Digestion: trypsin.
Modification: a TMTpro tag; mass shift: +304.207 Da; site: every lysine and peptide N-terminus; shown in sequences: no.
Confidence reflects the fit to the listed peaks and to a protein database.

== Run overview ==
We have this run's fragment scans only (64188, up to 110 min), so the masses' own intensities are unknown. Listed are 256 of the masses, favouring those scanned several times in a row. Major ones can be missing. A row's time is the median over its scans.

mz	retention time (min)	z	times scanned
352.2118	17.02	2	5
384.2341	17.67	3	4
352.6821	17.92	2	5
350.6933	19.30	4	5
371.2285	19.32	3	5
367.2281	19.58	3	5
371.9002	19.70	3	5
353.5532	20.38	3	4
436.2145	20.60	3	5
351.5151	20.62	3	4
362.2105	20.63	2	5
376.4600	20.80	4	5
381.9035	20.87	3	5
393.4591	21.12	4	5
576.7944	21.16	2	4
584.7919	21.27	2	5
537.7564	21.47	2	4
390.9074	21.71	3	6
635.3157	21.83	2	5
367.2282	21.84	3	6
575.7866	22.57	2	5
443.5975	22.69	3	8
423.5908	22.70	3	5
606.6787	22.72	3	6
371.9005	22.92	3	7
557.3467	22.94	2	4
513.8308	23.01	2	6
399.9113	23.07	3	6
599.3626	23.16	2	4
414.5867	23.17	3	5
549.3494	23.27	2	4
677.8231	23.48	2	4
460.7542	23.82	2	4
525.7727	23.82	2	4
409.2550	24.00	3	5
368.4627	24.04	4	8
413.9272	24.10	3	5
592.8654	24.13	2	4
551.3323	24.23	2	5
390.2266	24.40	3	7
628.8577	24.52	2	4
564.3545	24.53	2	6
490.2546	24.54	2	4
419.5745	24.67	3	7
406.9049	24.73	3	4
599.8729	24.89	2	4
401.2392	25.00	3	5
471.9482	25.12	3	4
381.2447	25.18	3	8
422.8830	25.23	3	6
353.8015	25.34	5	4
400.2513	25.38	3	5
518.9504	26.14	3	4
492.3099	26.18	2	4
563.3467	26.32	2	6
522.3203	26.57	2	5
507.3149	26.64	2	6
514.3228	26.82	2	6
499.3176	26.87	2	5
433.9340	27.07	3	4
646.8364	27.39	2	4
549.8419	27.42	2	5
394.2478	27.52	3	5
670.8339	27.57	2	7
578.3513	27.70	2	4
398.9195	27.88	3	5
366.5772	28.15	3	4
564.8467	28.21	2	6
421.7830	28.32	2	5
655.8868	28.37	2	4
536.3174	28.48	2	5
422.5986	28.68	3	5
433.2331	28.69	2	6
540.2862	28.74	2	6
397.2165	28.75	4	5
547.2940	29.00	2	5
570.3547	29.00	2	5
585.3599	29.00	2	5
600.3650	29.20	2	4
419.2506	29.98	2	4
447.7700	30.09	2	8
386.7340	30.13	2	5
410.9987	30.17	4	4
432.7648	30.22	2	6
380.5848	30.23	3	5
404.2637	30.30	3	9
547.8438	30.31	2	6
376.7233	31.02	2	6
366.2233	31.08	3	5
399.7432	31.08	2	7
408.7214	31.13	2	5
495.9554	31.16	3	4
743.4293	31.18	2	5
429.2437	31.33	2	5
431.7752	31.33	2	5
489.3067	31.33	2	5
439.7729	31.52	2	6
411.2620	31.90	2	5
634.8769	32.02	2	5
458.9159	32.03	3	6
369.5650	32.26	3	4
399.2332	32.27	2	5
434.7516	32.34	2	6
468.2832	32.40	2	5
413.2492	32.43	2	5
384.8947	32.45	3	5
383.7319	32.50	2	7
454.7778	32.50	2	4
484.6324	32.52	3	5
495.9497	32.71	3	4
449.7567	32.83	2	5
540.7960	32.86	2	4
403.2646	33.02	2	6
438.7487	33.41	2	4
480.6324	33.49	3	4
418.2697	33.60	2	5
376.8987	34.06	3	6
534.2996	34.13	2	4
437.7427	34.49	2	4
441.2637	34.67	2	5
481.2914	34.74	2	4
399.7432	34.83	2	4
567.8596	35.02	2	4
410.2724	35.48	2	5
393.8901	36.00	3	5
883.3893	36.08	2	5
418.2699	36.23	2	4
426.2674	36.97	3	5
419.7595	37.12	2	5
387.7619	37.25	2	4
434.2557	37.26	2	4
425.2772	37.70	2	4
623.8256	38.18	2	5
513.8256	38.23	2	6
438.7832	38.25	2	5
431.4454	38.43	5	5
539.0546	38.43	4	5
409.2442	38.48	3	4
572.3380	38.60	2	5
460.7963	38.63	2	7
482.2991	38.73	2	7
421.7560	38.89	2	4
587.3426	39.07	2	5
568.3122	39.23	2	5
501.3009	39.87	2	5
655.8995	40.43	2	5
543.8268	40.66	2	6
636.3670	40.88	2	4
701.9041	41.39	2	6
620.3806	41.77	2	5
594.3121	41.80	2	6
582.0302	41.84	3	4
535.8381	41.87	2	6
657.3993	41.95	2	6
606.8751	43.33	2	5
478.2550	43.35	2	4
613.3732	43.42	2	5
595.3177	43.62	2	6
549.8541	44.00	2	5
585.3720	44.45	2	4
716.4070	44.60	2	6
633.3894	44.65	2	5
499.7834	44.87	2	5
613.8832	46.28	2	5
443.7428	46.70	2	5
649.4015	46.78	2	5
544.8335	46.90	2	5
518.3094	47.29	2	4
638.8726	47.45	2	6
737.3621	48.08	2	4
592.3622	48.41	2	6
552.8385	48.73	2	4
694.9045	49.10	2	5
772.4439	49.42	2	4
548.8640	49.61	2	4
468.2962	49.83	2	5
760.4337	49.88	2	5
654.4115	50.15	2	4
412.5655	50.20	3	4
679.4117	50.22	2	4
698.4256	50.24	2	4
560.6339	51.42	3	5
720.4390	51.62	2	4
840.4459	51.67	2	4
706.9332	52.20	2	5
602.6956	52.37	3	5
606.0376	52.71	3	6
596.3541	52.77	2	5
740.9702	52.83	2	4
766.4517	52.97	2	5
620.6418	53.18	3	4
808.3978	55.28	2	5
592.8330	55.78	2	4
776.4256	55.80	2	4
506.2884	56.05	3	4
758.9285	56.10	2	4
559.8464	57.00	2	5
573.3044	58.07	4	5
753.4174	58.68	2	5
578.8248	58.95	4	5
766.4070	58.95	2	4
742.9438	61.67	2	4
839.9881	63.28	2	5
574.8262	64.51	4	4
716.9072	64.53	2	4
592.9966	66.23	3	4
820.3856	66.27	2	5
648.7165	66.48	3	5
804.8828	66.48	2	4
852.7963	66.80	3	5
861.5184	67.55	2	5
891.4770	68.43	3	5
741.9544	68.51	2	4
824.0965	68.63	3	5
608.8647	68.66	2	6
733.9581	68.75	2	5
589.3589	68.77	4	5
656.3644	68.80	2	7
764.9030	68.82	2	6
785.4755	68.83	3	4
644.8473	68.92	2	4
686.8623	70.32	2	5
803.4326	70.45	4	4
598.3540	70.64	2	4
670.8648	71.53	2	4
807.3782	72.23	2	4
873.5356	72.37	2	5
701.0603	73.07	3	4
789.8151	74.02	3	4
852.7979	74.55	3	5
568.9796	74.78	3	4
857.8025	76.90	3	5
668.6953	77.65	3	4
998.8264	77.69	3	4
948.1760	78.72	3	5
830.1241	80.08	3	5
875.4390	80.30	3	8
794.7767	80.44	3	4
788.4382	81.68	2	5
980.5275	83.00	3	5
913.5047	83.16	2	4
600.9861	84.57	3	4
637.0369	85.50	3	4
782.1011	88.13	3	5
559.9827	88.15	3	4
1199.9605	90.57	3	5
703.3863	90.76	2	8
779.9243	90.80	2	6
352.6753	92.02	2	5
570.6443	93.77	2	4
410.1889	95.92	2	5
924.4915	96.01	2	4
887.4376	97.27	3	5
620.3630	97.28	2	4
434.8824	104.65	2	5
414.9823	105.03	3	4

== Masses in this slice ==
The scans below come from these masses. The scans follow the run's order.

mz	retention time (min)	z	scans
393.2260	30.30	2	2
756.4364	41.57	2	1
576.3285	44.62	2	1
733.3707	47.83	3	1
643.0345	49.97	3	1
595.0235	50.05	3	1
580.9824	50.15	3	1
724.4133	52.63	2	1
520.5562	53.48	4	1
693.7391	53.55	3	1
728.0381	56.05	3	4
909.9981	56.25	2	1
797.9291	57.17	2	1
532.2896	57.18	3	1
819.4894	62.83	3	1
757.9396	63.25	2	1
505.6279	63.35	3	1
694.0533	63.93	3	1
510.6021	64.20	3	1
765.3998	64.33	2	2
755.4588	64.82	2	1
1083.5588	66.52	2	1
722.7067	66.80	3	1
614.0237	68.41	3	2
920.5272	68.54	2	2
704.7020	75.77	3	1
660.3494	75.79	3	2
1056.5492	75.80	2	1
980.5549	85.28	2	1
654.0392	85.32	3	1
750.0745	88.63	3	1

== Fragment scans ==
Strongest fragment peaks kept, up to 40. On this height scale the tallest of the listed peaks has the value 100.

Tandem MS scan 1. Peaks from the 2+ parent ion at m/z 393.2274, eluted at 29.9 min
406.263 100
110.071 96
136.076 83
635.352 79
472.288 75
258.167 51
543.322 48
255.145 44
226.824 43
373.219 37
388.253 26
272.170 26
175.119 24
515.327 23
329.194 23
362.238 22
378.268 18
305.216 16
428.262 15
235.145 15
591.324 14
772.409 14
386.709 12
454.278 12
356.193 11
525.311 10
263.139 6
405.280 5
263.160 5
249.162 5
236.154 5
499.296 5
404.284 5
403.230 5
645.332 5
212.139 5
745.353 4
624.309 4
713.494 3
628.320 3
Candidate sequences: unidentified

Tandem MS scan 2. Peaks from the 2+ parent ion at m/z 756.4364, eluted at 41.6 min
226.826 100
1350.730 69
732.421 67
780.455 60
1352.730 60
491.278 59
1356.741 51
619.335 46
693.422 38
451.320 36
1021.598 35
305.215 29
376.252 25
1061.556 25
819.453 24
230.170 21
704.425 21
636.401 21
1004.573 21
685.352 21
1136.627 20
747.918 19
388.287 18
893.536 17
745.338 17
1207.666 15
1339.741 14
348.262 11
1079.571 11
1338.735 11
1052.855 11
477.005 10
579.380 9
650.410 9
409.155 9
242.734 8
Candidate sequences:
- ADQLSGGQK	99%
Peak labels: tag ion 305.215; b(1)+ 376.252; y(1)+ 451.320; b(2)+ 491.278; y(2)+ 579.380; b(3)+ 619.335; y(3)+ 636.401; y(4)+ 693.422; a(4)+ 704.425; b(4)+ 732.421; precursor-NH3++ 747.918; y(5)+ 780.455; b(5)+ 819.453; y(6)+ 893.536; y(7)-NH3+ 1004.573; y(7)+ 1021.598; b(8)+ 1061.556; y(8)+ 1136.627

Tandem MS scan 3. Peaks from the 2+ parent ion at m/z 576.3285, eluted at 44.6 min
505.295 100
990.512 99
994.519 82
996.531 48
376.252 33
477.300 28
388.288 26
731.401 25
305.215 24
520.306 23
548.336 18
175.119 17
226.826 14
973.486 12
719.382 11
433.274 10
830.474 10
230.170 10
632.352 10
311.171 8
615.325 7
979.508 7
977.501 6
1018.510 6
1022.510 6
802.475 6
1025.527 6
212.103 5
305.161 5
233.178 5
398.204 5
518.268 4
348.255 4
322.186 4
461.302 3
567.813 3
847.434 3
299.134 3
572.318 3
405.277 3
Candidate sequences:
- QSPNVFR	99%
Peak labels: y(1)+ 175.119; y(2)-NH3+ 305.161; tag ion 305.215; y(2)+ 322.186; a(1)+ 405.277; b(1)+ 433.274; y(4)-NH3+ 518.268; b(2)+ 520.306; precursor-NH3++ 567.813; y(5)-NH3+ 615.325; y(5)+ 632.352; y(6)+ 719.382; b(4)+ 731.401; a(5)+ 802.475; b(5)+ 830.474

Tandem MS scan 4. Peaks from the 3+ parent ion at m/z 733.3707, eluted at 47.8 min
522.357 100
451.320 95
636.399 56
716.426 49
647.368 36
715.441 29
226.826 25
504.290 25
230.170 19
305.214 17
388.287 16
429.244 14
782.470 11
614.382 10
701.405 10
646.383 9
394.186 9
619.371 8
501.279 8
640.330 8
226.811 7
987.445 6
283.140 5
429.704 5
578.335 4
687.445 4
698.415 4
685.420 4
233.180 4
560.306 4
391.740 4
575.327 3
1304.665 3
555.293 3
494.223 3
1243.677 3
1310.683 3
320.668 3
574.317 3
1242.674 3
Candidate sequences:
- STM(+15.99)M(+15.99)AEVTDNPAYK	90%
Peak labels: internal NPA 283.140; tag ion 305.214; y(4)++ 391.740; y(1)+ 451.320; y(2)+ 614.382; b(3)+ 640.330; y(3)+ 685.420; y(4)+ 782.470; b(6)+ 987.445

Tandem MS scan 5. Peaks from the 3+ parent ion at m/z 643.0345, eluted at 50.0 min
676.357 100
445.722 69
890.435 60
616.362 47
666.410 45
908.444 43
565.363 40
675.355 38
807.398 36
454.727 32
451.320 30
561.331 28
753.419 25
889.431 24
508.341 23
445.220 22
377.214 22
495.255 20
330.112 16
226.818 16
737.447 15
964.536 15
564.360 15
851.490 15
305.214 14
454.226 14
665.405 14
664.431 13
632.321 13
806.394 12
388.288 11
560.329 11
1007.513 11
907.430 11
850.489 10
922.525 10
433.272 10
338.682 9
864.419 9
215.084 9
Candidate sequences:
- PVDHPLGGGEGVGK	98%
Peak labels: tag ion 305.214; b(4)++ 377.214; y(1)+ 451.320; y(2)+ 508.341; b(3)+ 616.362; y(4)+ 664.431; b(4)+ 753.419; y(8)+ 964.536

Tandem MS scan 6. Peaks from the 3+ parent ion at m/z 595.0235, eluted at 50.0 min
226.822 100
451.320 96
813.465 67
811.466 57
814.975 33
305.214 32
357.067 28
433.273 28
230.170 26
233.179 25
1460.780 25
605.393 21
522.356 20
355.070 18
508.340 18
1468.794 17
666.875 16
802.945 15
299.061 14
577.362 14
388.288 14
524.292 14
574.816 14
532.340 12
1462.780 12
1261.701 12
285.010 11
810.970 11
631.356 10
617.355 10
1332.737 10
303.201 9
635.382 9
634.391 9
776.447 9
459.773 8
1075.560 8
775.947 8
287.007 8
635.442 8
Candidate sequences:
- NRITEETLAK	98%
Peak labels: tag ion 305.214; y(5)++ 433.273; y(1)+ 451.320; b(5)++ 459.773; y(2)+ 522.356; b(6)++ 524.292; b(7)++ 574.816; b(8)++ 631.356; y(3)+ 635.442; b(9)++ 666.875; b(8)+ 1261.701; b(9)+ 1332.737

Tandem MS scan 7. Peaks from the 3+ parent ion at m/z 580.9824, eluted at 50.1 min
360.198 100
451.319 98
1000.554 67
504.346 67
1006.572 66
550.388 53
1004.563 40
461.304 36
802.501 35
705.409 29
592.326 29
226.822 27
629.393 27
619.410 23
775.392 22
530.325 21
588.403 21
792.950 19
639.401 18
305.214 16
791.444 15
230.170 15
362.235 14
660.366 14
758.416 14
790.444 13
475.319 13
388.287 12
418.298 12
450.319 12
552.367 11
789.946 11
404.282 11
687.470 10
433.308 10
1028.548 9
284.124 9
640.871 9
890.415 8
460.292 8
Candidate sequences:
- DTAIM(+15.99)SYSTK	99%
Peak labels: tag ion 305.214; y(1)-H2O+ 433.308; y(1)+ 451.319; y(2)+ 552.367; b(3)+ 592.326; y(3)+ 639.401; b(4)+ 705.409

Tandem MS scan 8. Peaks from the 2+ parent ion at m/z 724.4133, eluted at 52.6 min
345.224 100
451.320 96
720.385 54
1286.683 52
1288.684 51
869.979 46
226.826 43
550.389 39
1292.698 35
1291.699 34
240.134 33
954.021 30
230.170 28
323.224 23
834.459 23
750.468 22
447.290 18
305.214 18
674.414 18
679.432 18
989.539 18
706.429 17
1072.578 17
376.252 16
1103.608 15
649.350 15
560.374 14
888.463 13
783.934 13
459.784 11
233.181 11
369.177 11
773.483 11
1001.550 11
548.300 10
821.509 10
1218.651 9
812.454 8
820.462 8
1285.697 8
Candidate sequences:
- AAINVGGTDGIR	99%
Peak labels: tag ion 305.214; y(3)+ 345.224; b(1)+ 376.252; b(2)+ 447.290; b(3)+ 560.374; b(4)+ 674.414; b(5)+ 773.483; y(9)+ 888.463; y(10)+ 1001.550; y(11)+ 1072.578; b(9)+ 1103.608

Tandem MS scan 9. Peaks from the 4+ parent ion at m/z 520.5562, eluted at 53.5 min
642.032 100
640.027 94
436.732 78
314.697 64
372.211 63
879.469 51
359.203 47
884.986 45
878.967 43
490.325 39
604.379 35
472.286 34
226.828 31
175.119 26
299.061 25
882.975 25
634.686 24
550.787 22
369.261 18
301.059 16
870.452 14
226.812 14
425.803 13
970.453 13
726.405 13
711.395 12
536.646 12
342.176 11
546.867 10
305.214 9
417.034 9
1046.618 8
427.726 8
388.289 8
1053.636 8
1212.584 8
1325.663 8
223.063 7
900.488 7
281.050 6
Candidate sequences:
- KIEIDEDRLPSR	99%
Peak labels: y(1)+ 175.119; tag ion 305.214; y(5)++ 314.697; y(3)-NH3+ 342.176; y(3)+ 359.203; b(1)++ 369.261; y(6)++ 372.211; b(2)++ 425.803; y(7)-H2O++ 427.726; y(7)++ 436.732; y(4)+ 472.286; b(3)++ 490.325; b(8)+++ 536.646; b(4)++ 546.867; y(9)++ 550.787; b(5)++ 604.379; y(8)-NH3+ 970.453; y(10)-NH3+ 1212.584; y(11)-NH3+ 1325.663

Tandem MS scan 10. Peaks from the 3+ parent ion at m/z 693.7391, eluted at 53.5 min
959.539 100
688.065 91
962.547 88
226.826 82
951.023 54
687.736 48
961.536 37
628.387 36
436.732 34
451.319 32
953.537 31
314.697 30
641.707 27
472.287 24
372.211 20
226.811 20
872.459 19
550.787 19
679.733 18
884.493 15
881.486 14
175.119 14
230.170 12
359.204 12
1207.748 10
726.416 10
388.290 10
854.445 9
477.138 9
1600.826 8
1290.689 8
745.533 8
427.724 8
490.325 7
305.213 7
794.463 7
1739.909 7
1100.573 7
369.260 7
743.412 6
The same neutral mass as scan 9, in a different charge state and at about the same time. Shared peaks include that scan's b(3)++, y(1)+, y(3)+, y(4)+, y(5)++, y(6)++, y(7)++ and y(9)++.
Candidate sequences:
- KIEIDEDRLPSR	99%
Peak labels: y(1)+ 175.119; tag ion 305.213; y(5)++ 314.697; y(3)+ 359.204; b(1)++ 369.260; y(6)++ 372.211; y(7)-H2O++ 427.724; y(7)++ 436.732; y(4)+ 472.287; b(3)++ 490.325; y(9)++ 550.787; y(5)+ 628.387; precursor-H2O+++ 687.736; precursor-NH3+++ 688.065; b(7)++ 726.416; y(6)+ 743.412; y(7)-H2O+ 854.445; y(7)+ 872.459; y(9)+ 1100.573; b(5)+ 1207.748

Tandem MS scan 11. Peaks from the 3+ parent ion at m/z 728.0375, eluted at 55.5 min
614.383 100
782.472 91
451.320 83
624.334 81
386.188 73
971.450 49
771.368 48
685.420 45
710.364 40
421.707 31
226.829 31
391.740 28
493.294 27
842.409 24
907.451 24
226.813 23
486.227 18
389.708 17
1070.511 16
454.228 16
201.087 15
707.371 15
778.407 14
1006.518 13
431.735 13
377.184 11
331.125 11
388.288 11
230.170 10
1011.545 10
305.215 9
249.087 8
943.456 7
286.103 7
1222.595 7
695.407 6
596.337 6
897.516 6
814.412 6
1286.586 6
Against scan 4, this peptide measures about 16.00 Da lighter. The peaks in common include scan 4's y(1)+, y(2)+, y(3)+, y(4)+ and y(4)++. Moved by the same mass: scan 4's b(3)+ to 624.334, b(6)+ to 971.450.
Candidate sequences:
- STMM(+15.99)AEVTDNPAYK	98%
Peak labels: internal AE 201.087; tag ion 305.215; internal TDN 331.125; y(4)++ 391.740; y(1)+ 451.320; b(2)+ 493.294; a(3)+ 596.337; y(2)+ 614.383; b(3)+ 624.334; y(3)+ 685.420; b(4)-CH4SO+ 707.371; b(4)+ 771.368; b(5)-CH4SO+ 778.407; y(4)+ 782.472; a(5)+ 814.412; b(5)+ 842.409; b(6)-CH4SO+ 907.451; a(6)+ 943.456; b(6)+ 971.450; b(7)-CH4SO+ 1006.518; y(6)+ 1011.545; b(7)+ 1070.511; b(9)-CH4SO+ 1222.595; b(9)+ 1286.586

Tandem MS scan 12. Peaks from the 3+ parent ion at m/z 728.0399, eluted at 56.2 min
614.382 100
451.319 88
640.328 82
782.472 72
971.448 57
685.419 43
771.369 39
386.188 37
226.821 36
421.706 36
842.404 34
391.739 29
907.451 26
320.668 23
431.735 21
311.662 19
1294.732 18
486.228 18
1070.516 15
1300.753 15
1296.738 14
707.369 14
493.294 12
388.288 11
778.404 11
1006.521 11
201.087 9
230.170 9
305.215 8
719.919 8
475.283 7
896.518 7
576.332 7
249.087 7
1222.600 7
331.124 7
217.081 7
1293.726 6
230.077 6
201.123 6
Same precursor as scan 11. A modification may sit on another residue here, which would move the fragments between the two sites. Shared peaks include scan 11's b(5)+, b(6)+, b(7)+, y(1)+, y(2)+, y(3)+, y(4)+ and y(4)++.
Candidate sequences:
- STM(+15.99)MAEVTDNPAYK	98%
Peak labels: internal AE 201.087; internal VT 201.123; internal TD 217.081; internal DN 230.077; tag ion 305.215; internal TDN 331.124; y(4)++ 391.739; y(1)+ 451.319; b(2)-H2O+ 475.283; b(2)+ 493.294; b(3)-CH4SO+ 576.332; y(2)+ 614.382; b(3)+ 640.328; y(3)+ 685.419; b(4)-CH4SO+ 707.369; b(4)+ 771.369; b(5)-CH4SO+ 778.404; y(4)+ 782.472; b(5)+ 842.404; y(5)+ 896.518; b(6)-CH4SO+ 907.451; b(6)+ 971.448; b(7)-CH4SO+ 1006.521; b(7)+ 1070.516; b(9)-CH4SO+ 1222.600

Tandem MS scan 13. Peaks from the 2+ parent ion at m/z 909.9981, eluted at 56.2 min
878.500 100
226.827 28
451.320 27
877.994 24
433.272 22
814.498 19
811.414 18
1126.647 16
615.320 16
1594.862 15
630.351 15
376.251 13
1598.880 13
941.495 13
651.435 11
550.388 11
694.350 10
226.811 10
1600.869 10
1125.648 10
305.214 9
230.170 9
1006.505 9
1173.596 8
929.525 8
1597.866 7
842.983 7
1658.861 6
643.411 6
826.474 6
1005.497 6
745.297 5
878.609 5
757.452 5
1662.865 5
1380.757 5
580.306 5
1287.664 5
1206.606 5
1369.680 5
Candidate sequences:
- AGM(+15.99)NPVDYTVK	99%
Peak labels: tag ion 305.214; b(1)+ 376.251; b(2)+ 433.272; y(1)+ 451.320; y(2)+ 550.388; b(3)+ 580.306; b(4)-CH4SO+ 630.351; y(3)+ 651.435; b(4)+ 694.350; y(4)+ 814.498; b(6)-CH4SO+ 826.474; precursor-CH4SO++ 877.994; y(5)+ 929.525; b(7)-CH4SO+ 941.495; b(7)+ 1005.497; y(7)+ 1125.648

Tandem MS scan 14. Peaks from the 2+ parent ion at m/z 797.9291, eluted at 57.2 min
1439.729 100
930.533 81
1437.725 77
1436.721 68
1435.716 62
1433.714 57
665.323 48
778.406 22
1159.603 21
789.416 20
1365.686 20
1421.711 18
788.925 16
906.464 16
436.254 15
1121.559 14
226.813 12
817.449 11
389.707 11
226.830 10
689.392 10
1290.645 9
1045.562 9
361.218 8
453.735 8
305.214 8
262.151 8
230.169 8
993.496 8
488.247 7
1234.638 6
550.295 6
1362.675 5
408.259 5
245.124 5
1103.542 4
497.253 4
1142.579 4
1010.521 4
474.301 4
Candidate sequences:
- MNDIQSQIVSR	99%
Peak labels: y(2)-NH3+ 245.124; y(2)+ 262.151; tag ion 305.214; y(3)+ 361.218; a(1)+ 408.259; b(1)+ 436.254; y(4)+ 474.301; b(2)+ 550.295; b(3)+ 665.323; y(6)+ 689.392; b(4)+ 778.406; precursor-H2O++ 788.925; precursor-NH3++ 789.416; y(7)+ 817.449; b(5)+ 906.464; y(8)+ 930.533; b(6)+ 993.496; y(9)+ 1045.562; b(7)-H2O+ 1103.542; b(7)+ 1121.559; y(10)-NH3+ 1142.579; y(10)+ 1159.603; b(8)+ 1234.638

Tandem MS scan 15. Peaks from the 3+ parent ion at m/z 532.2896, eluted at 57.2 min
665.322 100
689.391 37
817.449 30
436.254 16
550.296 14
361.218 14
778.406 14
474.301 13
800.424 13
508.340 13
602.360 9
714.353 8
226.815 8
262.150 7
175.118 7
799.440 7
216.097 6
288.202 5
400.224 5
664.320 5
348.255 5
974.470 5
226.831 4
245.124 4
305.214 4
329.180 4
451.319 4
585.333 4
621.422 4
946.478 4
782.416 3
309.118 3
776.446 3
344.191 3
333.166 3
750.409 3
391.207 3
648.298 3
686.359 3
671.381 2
Same neutral mass as scan 14, in a different charge state and at about the same time. Recurring here: scan 14's b(2)+, b(3)+, b(4)+, y(2)+, y(3)+, y(4)+, y(6)+ and y(7)+.
Candidate sequences:
- MNDIQSQIVSR	99%
Peak labels: y(1)+ 175.118; internal QS 216.097; y(2)-NH3+ 245.124; y(2)+ 262.150; tag ion 305.214; internal IQS 329.180; y(3)-NH3+ 344.191; y(3)+ 361.218; y(7)-H2O++ 400.224; b(1)+ 436.254; y(4)+ 474.301; b(2)+ 550.296; y(5)-NH3+ 585.333; y(5)+ 602.360; b(3)-NH3+ 648.298; b(3)+ 665.322; y(6)-H2O+ 671.381; y(6)+ 689.391; a(4)+ 750.409; b(4)+ 778.406; y(7)-H2O+ 799.440; y(7)-NH3+ 800.424; y(7)+ 817.449

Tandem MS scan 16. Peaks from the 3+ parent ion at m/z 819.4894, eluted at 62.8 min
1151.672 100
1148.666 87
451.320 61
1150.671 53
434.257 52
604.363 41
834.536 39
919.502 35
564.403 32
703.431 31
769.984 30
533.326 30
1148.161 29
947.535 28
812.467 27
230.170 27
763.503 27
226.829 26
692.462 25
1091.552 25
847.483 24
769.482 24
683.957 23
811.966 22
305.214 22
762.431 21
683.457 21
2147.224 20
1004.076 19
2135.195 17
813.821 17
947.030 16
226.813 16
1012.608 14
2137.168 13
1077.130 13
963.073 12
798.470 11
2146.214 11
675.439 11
Candidate sequences:
- EVAVTDGDKVAAQIK	99%
Peak labels: tag ion 305.214; b(1)+ 434.257; y(1)+ 451.320; b(2)+ 533.326; y(2)+ 564.403; b(3)+ 604.363; y(3)-NH3+ 675.439; y(7)++ 683.457; y(7)++ isotope 683.957; y(3)+ 692.462; b(4)+ 703.431; b(9)++ 762.431; y(4)+ 763.503; y(9)++ 769.482; y(9)++ isotope 769.984; b(10)++ 811.966; b(10)++ isotope 812.467; precursor-NH3+++ 813.821; y(5)+ 834.536; b(11)++ 847.483; b(6)+ 919.502; b(13)++ 947.030; b(13)++ isotope 947.535; b(8)+ 1091.552

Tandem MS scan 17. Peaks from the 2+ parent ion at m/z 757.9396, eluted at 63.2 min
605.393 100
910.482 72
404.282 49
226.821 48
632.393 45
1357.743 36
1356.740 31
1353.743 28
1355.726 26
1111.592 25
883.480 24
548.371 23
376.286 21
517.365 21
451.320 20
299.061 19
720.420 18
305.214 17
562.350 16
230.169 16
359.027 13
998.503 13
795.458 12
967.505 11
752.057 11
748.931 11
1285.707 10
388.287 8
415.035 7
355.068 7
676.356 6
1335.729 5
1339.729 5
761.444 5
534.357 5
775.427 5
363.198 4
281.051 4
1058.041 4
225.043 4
Candidate sequences:
- VLDYDGPK	99%
Peak labels: tag ion 305.214; a(1)+ 376.286; b(1)+ 404.282; y(1)+ 451.320; b(2)+ 517.365; y(2)+ 548.371; y(3)+ 605.393; b(3)+ 632.393; y(4)+ 720.420; precursor-H2O++ 748.931; b(4)+ 795.458; y(5)+ 883.480; b(5)+ 910.482; b(6)+ 967.505; y(6)+ 998.503; y(7)+ 1111.592

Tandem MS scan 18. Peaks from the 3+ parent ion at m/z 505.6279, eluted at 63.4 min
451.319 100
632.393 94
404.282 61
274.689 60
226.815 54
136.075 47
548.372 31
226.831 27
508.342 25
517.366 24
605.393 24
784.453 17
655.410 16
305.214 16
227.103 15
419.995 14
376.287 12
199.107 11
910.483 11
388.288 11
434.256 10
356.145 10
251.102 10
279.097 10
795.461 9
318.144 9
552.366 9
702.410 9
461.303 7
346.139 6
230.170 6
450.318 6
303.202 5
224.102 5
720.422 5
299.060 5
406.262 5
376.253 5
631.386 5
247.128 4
Same neutral mass as scan 17, in a different charge state and at about the same time. Recurring here: that scan's b(2)+, b(3)+, b(4)+, b(5)+, y(1)+, y(2)+, y(3)+ and y(4)+.
Candidate sequences:
- VLDYDGPK	99%
Peak labels: immonium Y 136.075; internal DY-CO 251.102; y(2)++ 274.689; internal DY 279.097; y(3)++ 303.202; tag ion 305.214; a(1)+ 376.287; b(1)+ 404.282; y(1)+ 451.319; b(2)+ 517.366; y(2)+ 548.372; y(3)+ 605.393; b(3)+ 632.393; y(4)-H2O+ 702.410; y(4)+ 720.422; b(4)+ 795.461; b(5)+ 910.483

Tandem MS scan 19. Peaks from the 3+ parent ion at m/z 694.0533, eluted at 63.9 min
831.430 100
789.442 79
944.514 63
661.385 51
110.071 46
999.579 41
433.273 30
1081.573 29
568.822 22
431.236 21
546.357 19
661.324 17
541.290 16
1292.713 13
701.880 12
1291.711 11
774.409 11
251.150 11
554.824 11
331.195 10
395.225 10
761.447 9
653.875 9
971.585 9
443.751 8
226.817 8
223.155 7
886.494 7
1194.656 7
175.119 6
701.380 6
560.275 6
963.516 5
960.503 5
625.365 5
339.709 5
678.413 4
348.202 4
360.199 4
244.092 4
Candidate sequences:
- QIDQPLHLGITEAGGAR	99%
Peak labels: immonium H 110.071; y(1)+ 175.119; internal LH-CO 223.155; internal DQ 244.092; internal LH 251.150; internal PLH 348.202; y(4)+ 360.199; y(5)+ 431.236; b(1)+ 433.273; y(11)++ 541.290; b(2)+ 546.357; y(6)+ 560.275; b(7)++ 568.822; b(8)++ 625.365; b(9)++ 653.875; y(7)+ 661.324; b(3)+ 661.385; y(14)-H2O++ 701.380; y(14)-NH3++ 701.880; a(4)+ 761.447; y(8)+ 774.409; b(4)+ 789.442; y(9)+ 831.430; b(5)+ 886.494; y(10)+ 944.514; a(6)+ 971.585; b(6)+ 999.579; y(11)+ 1081.573; y(12)+ 1194.656; y(13)+ 1291.711; y(13)+ isotope 1292.713

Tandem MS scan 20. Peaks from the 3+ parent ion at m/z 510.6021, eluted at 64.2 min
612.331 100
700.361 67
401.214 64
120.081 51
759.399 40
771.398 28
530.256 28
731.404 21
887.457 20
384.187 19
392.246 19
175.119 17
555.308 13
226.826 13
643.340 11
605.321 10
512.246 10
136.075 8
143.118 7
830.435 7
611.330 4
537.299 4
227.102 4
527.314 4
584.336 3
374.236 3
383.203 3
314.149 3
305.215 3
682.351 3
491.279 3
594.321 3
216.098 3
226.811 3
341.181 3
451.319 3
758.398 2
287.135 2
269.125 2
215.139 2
Candidate sequences:
- SYGFAGLEPER	99%
Peak labels: immonium F 120.081; immonium Y 136.075; y(1)+ 175.119; internal EP 227.102; y(2)-NH3+ 287.135; tag ion 305.215; y(3)-H2O+ 383.203; y(3)-NH3+ 384.187; b(1)+ 392.246; y(3)+ 401.214; y(4)-H2O+ 512.246; a(2)+ 527.314; y(4)+ 530.256; b(2)-H2O+ 537.299; b(2)+ 555.308; a(3)+ 584.336; b(3)-H2O+ 594.321; b(3)+ 612.331; y(5)+ 643.340; y(6)-H2O+ 682.351; y(6)+ 700.361; a(4)+ 731.404; b(4)+ 759.399; y(7)+ 771.398; b(5)+ 830.435; b(6)+ 887.457

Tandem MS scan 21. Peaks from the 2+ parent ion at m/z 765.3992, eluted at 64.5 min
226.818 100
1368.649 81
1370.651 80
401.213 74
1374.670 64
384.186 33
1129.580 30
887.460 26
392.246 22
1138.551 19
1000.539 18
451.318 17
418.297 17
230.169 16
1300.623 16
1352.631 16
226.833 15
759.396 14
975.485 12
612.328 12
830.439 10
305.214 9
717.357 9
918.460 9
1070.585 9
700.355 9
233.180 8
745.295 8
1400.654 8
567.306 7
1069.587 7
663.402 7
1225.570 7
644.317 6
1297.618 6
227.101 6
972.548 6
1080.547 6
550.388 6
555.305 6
The same neutral mass as scan 20, at another charge and at about the same time. The peaks in common include that scan's b(1)+, b(2)+, b(3)+, b(4)+, b(5)+, b(6)+, y(3)+ and y(6)+.
Candidate sequences:
- SYGFAGLEPER	99%
Peak labels: tag ion 305.214; y(3)-NH3+ 384.186; b(1)+ 392.246; y(3)+ 401.213; b(2)+ 555.305; b(3)+ 612.328; y(6)+ 700.355; b(4)+ 759.396; b(5)+ 830.439; b(6)+ 887.460; y(8)+ 918.460; a(7)+ 972.548; y(9)+ 975.485; b(7)+ 1000.539; b(8)+ 1129.580; y(10)+ 1138.551

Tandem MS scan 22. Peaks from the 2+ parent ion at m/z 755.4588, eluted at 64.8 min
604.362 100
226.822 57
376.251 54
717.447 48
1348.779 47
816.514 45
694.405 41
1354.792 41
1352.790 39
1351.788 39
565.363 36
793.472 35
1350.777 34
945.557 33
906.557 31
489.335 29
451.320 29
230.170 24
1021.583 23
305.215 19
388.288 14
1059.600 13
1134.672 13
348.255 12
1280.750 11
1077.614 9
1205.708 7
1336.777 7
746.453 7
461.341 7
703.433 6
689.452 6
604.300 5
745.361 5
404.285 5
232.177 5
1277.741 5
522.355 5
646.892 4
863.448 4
Candidate sequences:
- AIDIVENK	99%
Peak labels: tag ion 305.215; a(1)+ 348.255; b(1)+ 376.251; y(1)+ 451.320; a(2)+ 461.341; b(2)+ 489.335; y(2)+ 565.363; b(3)+ 604.362; a(4)+ 689.452; y(3)+ 694.405; b(4)+ 717.447; precursor-H2O++ 746.453; y(4)+ 793.472; b(5)+ 816.514; y(5)+ 906.557; b(6)+ 945.557; y(6)+ 1021.583; b(7)+ 1059.600; y(7)+ 1134.672

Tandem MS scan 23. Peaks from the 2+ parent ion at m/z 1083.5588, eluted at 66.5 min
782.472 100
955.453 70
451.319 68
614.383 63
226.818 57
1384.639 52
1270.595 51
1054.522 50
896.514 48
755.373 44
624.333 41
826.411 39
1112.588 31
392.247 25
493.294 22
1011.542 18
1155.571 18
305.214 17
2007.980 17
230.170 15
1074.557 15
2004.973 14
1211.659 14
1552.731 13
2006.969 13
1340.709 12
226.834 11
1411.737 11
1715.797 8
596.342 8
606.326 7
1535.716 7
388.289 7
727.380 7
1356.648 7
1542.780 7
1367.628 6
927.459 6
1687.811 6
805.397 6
Against scan 11, the neutral mass is about 15.99 Da lighter. Shared peaks include that scan's b(2)+, b(3)+, y(1)+, y(2)+, y(4)+ and y(6)+. Shifted by that mass: scan 11's b(4)+ to 755.373, b(5)+ to 826.411, b(6)+ to 955.453, b(7)+ to 1054.522, b(9)+ to 1270.595.
Candidate sequences:
- STMMAEVTDNPAYK	99%
Peak labels: tag ion 305.214; b(1)+ 392.247; y(1)+ 451.319; b(2)+ 493.294; a(3)+ 596.342; y(2)+ 614.383; b(3)+ 624.333; a(4)+ 727.380; b(4)+ 755.373; y(4)+ 782.472; b(5)+ 826.411; y(5)+ 896.514; a(6)+ 927.459; b(6)+ 955.453; y(6)+ 1011.542; b(7)+ 1054.522; precursor-H2O++ 1074.557; y(7)+ 1112.588; b(8)+ 1155.571; y(8)+ 1211.659; b(9)+ 1270.595; y(9)+ 1340.709; a(10)+ 1356.648; b(10)+ 1384.639; y(10)+ 1411.737; y(11)+ 1542.780; b(12)+ 1552.731; b(13)+ 1715.797

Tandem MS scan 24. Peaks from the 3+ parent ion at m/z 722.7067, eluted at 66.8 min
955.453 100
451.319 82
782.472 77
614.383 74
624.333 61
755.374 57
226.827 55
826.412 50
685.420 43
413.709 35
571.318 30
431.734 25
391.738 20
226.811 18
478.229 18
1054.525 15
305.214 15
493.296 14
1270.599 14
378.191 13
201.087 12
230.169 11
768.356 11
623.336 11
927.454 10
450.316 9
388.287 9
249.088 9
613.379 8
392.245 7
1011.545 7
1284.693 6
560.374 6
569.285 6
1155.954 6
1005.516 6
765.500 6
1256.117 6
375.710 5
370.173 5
Same neutral mass as scan 23, in a different charge state and at about the same time. Shared peaks include scan 23's b(5)+, b(6)+, b(7)+, b(9)+, y(1)+, y(2)+, y(4)+ and y(6)+.
Candidate sequences:
- STMMAEVTDNPAYK	99%
Peak labels: internal AE 201.087; tag ion 305.214; y(4)++ 391.738; b(1)+ 392.245; y(1)+ 451.319; b(2)+ 493.296; y(2)+ 614.383; b(3)+ 624.333; y(3)+ 685.420; b(4)+ 755.374; y(4)+ 782.472; b(5)+ 826.412; a(6)+ 927.454; b(6)+ 955.453; y(6)+ 1011.545; b(7)+ 1054.525; b(9)+ 1270.599

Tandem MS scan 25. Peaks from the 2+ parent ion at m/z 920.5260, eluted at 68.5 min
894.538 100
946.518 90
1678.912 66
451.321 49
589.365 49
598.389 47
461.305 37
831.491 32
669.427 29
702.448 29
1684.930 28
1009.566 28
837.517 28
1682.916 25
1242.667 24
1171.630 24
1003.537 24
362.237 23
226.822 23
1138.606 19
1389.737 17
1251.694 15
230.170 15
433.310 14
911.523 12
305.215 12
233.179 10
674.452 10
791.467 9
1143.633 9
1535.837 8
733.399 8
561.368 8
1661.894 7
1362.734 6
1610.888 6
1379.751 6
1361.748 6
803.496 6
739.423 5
Candidate sequences:
- GVQLEDGPAAFK	99%
Peak labels: tag ion 305.215; b(1)+ 362.237; a(2)+ 433.310; y(1)+ 451.321; b(2)+ 461.305; a(3)+ 561.368; b(3)+ 589.365; y(2)+ 598.389; y(3)+ 669.427; a(4)+ 674.452; b(4)+ 702.448; a(5)+ 803.496; b(5)+ 831.491; y(5)+ 837.517; y(6)+ 894.538; precursor-H2O++ 911.523; b(6)+ 946.518; b(7)+ 1003.537; y(7)+ 1009.566; y(8)+ 1138.606; a(9)+ 1143.633; b(9)+ 1171.630; b(10)+ 1242.667; y(9)+ 1251.694; y(10)-H2O+ 1361.748; y(10)-NH3+ 1362.734; y(10)+ 1379.751; b(11)+ 1389.737

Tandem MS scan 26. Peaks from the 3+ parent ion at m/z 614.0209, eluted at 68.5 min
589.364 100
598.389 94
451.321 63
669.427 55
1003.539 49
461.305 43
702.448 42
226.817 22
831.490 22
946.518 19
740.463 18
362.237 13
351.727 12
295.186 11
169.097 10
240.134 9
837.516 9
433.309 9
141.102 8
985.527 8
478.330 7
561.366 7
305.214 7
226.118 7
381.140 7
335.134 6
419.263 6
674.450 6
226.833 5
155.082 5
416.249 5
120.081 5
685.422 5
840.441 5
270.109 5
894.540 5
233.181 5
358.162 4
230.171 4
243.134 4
Same neutral mass as scan 25, at another charge and at about the same time. Shared peaks include that scan's b(5)+, b(6)+, b(7)+, y(1)+, y(2)+, y(3)+, y(5)+ and y(6)+.
Candidate sequences:
- GVQLEDGPAAFK	99%
Peak labels: immonium F 120.081; internal PA-CO 141.102; internal GP 155.082; internal PA 169.097; internal GPA 226.118; internal PAA 240.134; internal LE 243.134; internal DGP 270.109; tag ion 305.214; internal LED 358.162; b(1)+ 362.237; y(5)++ 419.263; a(2)+ 433.309; y(1)+ 451.321; b(2)+ 461.305; a(3)+ 561.366; b(3)+ 589.364; y(2)+ 598.389; y(3)+ 669.427; a(4)+ 674.450; b(4)-NH3+ 685.422; b(4)+ 702.448; y(4)+ 740.463; b(5)+ 831.490; y(5)+ 837.516; y(6)+ 894.540; b(6)+ 946.518; b(7)-H2O+ 985.527; b(7)+ 1003.539

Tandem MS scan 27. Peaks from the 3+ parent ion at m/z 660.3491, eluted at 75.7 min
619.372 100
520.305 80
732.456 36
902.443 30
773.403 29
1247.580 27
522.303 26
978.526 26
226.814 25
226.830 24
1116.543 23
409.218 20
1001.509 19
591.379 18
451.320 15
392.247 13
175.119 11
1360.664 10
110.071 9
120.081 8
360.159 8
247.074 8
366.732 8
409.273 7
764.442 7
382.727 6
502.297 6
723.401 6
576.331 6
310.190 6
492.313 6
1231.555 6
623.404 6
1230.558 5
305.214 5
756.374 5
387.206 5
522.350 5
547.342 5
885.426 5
Candidate sequences:
- SQVIMDVENHLYAR	65%
- SQVIMDVENHIYAR	35%
The I/L forms fit the peaks equally well.
Peak labels, assuming the first: immonium H 110.071; y(1)+ 175.119; internal MD 247.074; tag ion 305.214; internal IMD 360.159; y(6)++ 387.206; b(1)+ 392.247; y(3)+ 409.218; a(2)+ 492.313; b(2)-H2O+ 502.297; b(2)+ 520.305; y(4)+ 522.303; a(3)+ 591.379; b(3)+ 619.372; b(4)+ 732.456; y(6)-NH3+ 756.374; y(6)+ 773.403; y(7)-NH3+ 885.426; y(7)+ 902.443; b(6)+ 978.526; y(8)+ 1001.509; y(9)+ 1116.543; y(10)-NH3+ 1230.558; y(10)-NH3+ isotope 1231.555; y(10)+ 1247.580; y(11)+ 1360.664

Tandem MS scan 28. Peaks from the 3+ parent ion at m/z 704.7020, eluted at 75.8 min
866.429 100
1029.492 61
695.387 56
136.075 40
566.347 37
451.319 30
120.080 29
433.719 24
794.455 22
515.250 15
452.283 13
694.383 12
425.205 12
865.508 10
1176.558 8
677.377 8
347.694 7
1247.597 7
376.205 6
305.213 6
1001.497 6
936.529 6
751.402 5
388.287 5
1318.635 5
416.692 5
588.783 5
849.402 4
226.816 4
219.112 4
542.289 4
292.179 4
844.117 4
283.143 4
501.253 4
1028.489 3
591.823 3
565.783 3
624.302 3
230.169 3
Candidate sequences:
- FNQGDYFAAVEDK	99%
Peak labels: immonium F 120.080; immonium Y 136.075; internal FA 219.112; tag ion 305.213; y(1)+ 451.319; b(1)+ 452.283; y(2)+ 566.347; y(3)-H2O+ 677.377; b(3)+ 694.383; y(3)+ 695.387; b(4)+ 751.402; y(4)+ 794.455; b(5)-NH3+ 849.402; b(5)+ 866.429; y(6)+ 936.529; a(6)+ 1001.497; b(6)+ 1029.492; b(7)+ 1176.558; b(8)+ 1247.597; b(9)+ 1318.635

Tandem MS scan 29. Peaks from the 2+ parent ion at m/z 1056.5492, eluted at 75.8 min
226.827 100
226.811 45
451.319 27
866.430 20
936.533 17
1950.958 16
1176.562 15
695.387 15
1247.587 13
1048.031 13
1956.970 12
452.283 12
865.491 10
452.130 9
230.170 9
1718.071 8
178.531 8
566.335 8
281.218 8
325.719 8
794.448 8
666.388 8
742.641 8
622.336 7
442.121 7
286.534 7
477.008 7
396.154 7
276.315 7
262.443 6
Same neutral mass as scan 28, at another charge and at about the same time. The peaks in common include scan 28's b(1)+, b(5)+, b(7)+, b(8)+, y(1)+, y(3)+, y(4)+ and y(6)+.
Candidate sequences:
- FNQGDYFAAVEDK	99%
Peak labels: y(1)+ 451.319; b(1)+ 452.283; a(3)+ 666.388; y(3)+ 695.387; y(4)+ 794.448; y(5)+ 865.491; b(5)+ 866.430; y(6)+ 936.533; precursor-NH3++ 1048.031; b(7)+ 1176.562; b(8)+ 1247.587

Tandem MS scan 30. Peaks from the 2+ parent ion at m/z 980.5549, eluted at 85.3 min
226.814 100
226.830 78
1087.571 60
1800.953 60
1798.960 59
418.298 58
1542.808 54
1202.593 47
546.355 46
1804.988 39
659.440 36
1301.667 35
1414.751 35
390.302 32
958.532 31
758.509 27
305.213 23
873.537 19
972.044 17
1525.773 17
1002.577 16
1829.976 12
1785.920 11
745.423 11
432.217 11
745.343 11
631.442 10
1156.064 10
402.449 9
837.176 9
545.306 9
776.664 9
Candidate sequences:
- IQLVDEVNTVIQER	99%
Peak labels: tag ion 305.213; a(1)+ 390.302; b(1)+ 418.298; y(3)+ 432.217; y(4)+ 545.306; b(2)+ 546.355; a(3)+ 631.442; b(3)+ 659.440; y(6)+ 745.423; b(4)+ 758.509; b(5)+ 873.537; y(8)+ 958.532; precursor-NH3++ 972.044; b(6)+ 1002.577; y(9)+ 1087.571; y(10)+ 1202.593; y(11)+ 1301.667; y(12)+ 1414.751; y(13)-NH3+ 1525.773; y(13)+ 1542.808

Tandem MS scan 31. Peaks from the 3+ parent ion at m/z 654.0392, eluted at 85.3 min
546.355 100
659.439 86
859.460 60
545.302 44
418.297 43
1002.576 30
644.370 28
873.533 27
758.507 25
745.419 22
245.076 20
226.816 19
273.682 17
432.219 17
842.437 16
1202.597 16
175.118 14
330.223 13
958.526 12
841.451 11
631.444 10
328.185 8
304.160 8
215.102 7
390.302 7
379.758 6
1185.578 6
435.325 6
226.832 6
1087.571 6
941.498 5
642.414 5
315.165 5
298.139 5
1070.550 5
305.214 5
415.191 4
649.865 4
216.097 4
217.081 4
Same neutral mass as scan 30, in a different charge state and at about the same time. Recurring here: scan 30's b(5)+, b(6)+, y(3)+, y(4)+, y(6)+, y(8)+, y(9)+ and y(10)+.
Candidate sequences:
- IQLVDEVNTVIQER	99%
Peak labels: y(1)+ 175.118; internal VD 215.102; internal NT 216.097; internal DE-CO 217.081; internal DE 245.076; y(2)+ 304.160; tag ion 305.214; internal VNT 315.165; internal LVD 328.185; a(1)+ 390.302; y(3)-NH3+ 415.191; b(1)+ 418.297; y(3)+ 432.219; y(4)+ 545.302; b(2)+ 546.355; a(3)+ 631.444; b(3)-NH3+ 642.414; y(5)+ 644.370; b(3)+ 659.439; y(6)+ 745.419; b(4)+ 758.507; y(7)-H2O+ 841.451; y(7)-NH3+ 842.437; y(7)+ 859.460; b(5)+ 873.533; y(8)-NH3+ 941.498; y(8)+ 958.526; b(6)+ 1002.576; y(9)-NH3+ 1070.550; y(9)+ 1087.571; y(10)-NH3+ 1185.578; y(10)+ 1202.597

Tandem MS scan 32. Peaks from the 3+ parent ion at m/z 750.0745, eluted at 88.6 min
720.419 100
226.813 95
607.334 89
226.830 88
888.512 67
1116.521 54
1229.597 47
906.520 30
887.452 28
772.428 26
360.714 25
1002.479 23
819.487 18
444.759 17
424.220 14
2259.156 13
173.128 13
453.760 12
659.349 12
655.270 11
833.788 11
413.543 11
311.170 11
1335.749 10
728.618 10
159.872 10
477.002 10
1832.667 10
Candidate sequences:
- STGGLVSILNDDINQLER	99%
Peak labels: b(4)+ 607.334; y(5)+ 659.349; b(5)+ 720.419; y(6)+ 772.428; b(6)+ 819.487; y(7)+ 887.452; b(7)-H2O+ 888.512; b(7)+ 906.520; y(8)+ 1002.479; y(9)+ 1116.521; y(10)+ 1229.597

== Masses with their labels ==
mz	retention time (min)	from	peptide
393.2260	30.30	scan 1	unknown
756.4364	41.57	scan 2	ADQLSGGQK
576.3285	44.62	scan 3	QSPNVFR
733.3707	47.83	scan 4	STM(+15.99)M(+15.99)AEVTDNPAYK
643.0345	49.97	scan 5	PVDHPLGGGEGVGK
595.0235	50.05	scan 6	NRITEETLAK
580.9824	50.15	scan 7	DTAIM(+15.99)SYSTK
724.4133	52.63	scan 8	AAINVGGTDGIR
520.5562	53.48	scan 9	KIEIDEDRLPSR
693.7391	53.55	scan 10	KIEIDEDRLPSR
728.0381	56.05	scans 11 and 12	STMM(+15.99)AEVTDNPAYK
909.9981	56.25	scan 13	AGM(+15.99)NPVDYTVK
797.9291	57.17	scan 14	MNDIQSQIVSR
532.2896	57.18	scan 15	MNDIQSQIVSR
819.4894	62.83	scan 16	EVAVTDGDKVAAQIK
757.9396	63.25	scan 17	VLDYDGPK
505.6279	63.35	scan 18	VLDYDGPK
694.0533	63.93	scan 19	QIDQPLHLGITEAGGAR
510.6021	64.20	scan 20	SYGFAGLEPER
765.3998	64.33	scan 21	SYGFAGLEPER
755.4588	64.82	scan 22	AIDIVENK
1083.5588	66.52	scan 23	STMMAEVTDNPAYK
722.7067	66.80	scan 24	STMMAEVTDNPAYK
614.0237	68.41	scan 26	GVQLEDGPAAFK
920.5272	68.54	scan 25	GVQLEDGPAAFK
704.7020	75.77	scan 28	FNQGDYFAAVEDK
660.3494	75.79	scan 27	SQVIMDVENHLYAR (I or L uncertain)
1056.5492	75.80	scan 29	FNQGDYFAAVEDK
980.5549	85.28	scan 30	IQLVDEVNTVIQER
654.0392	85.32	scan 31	IQLVDEVNTVIQER
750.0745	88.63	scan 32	STGGLVSILNDDINQLER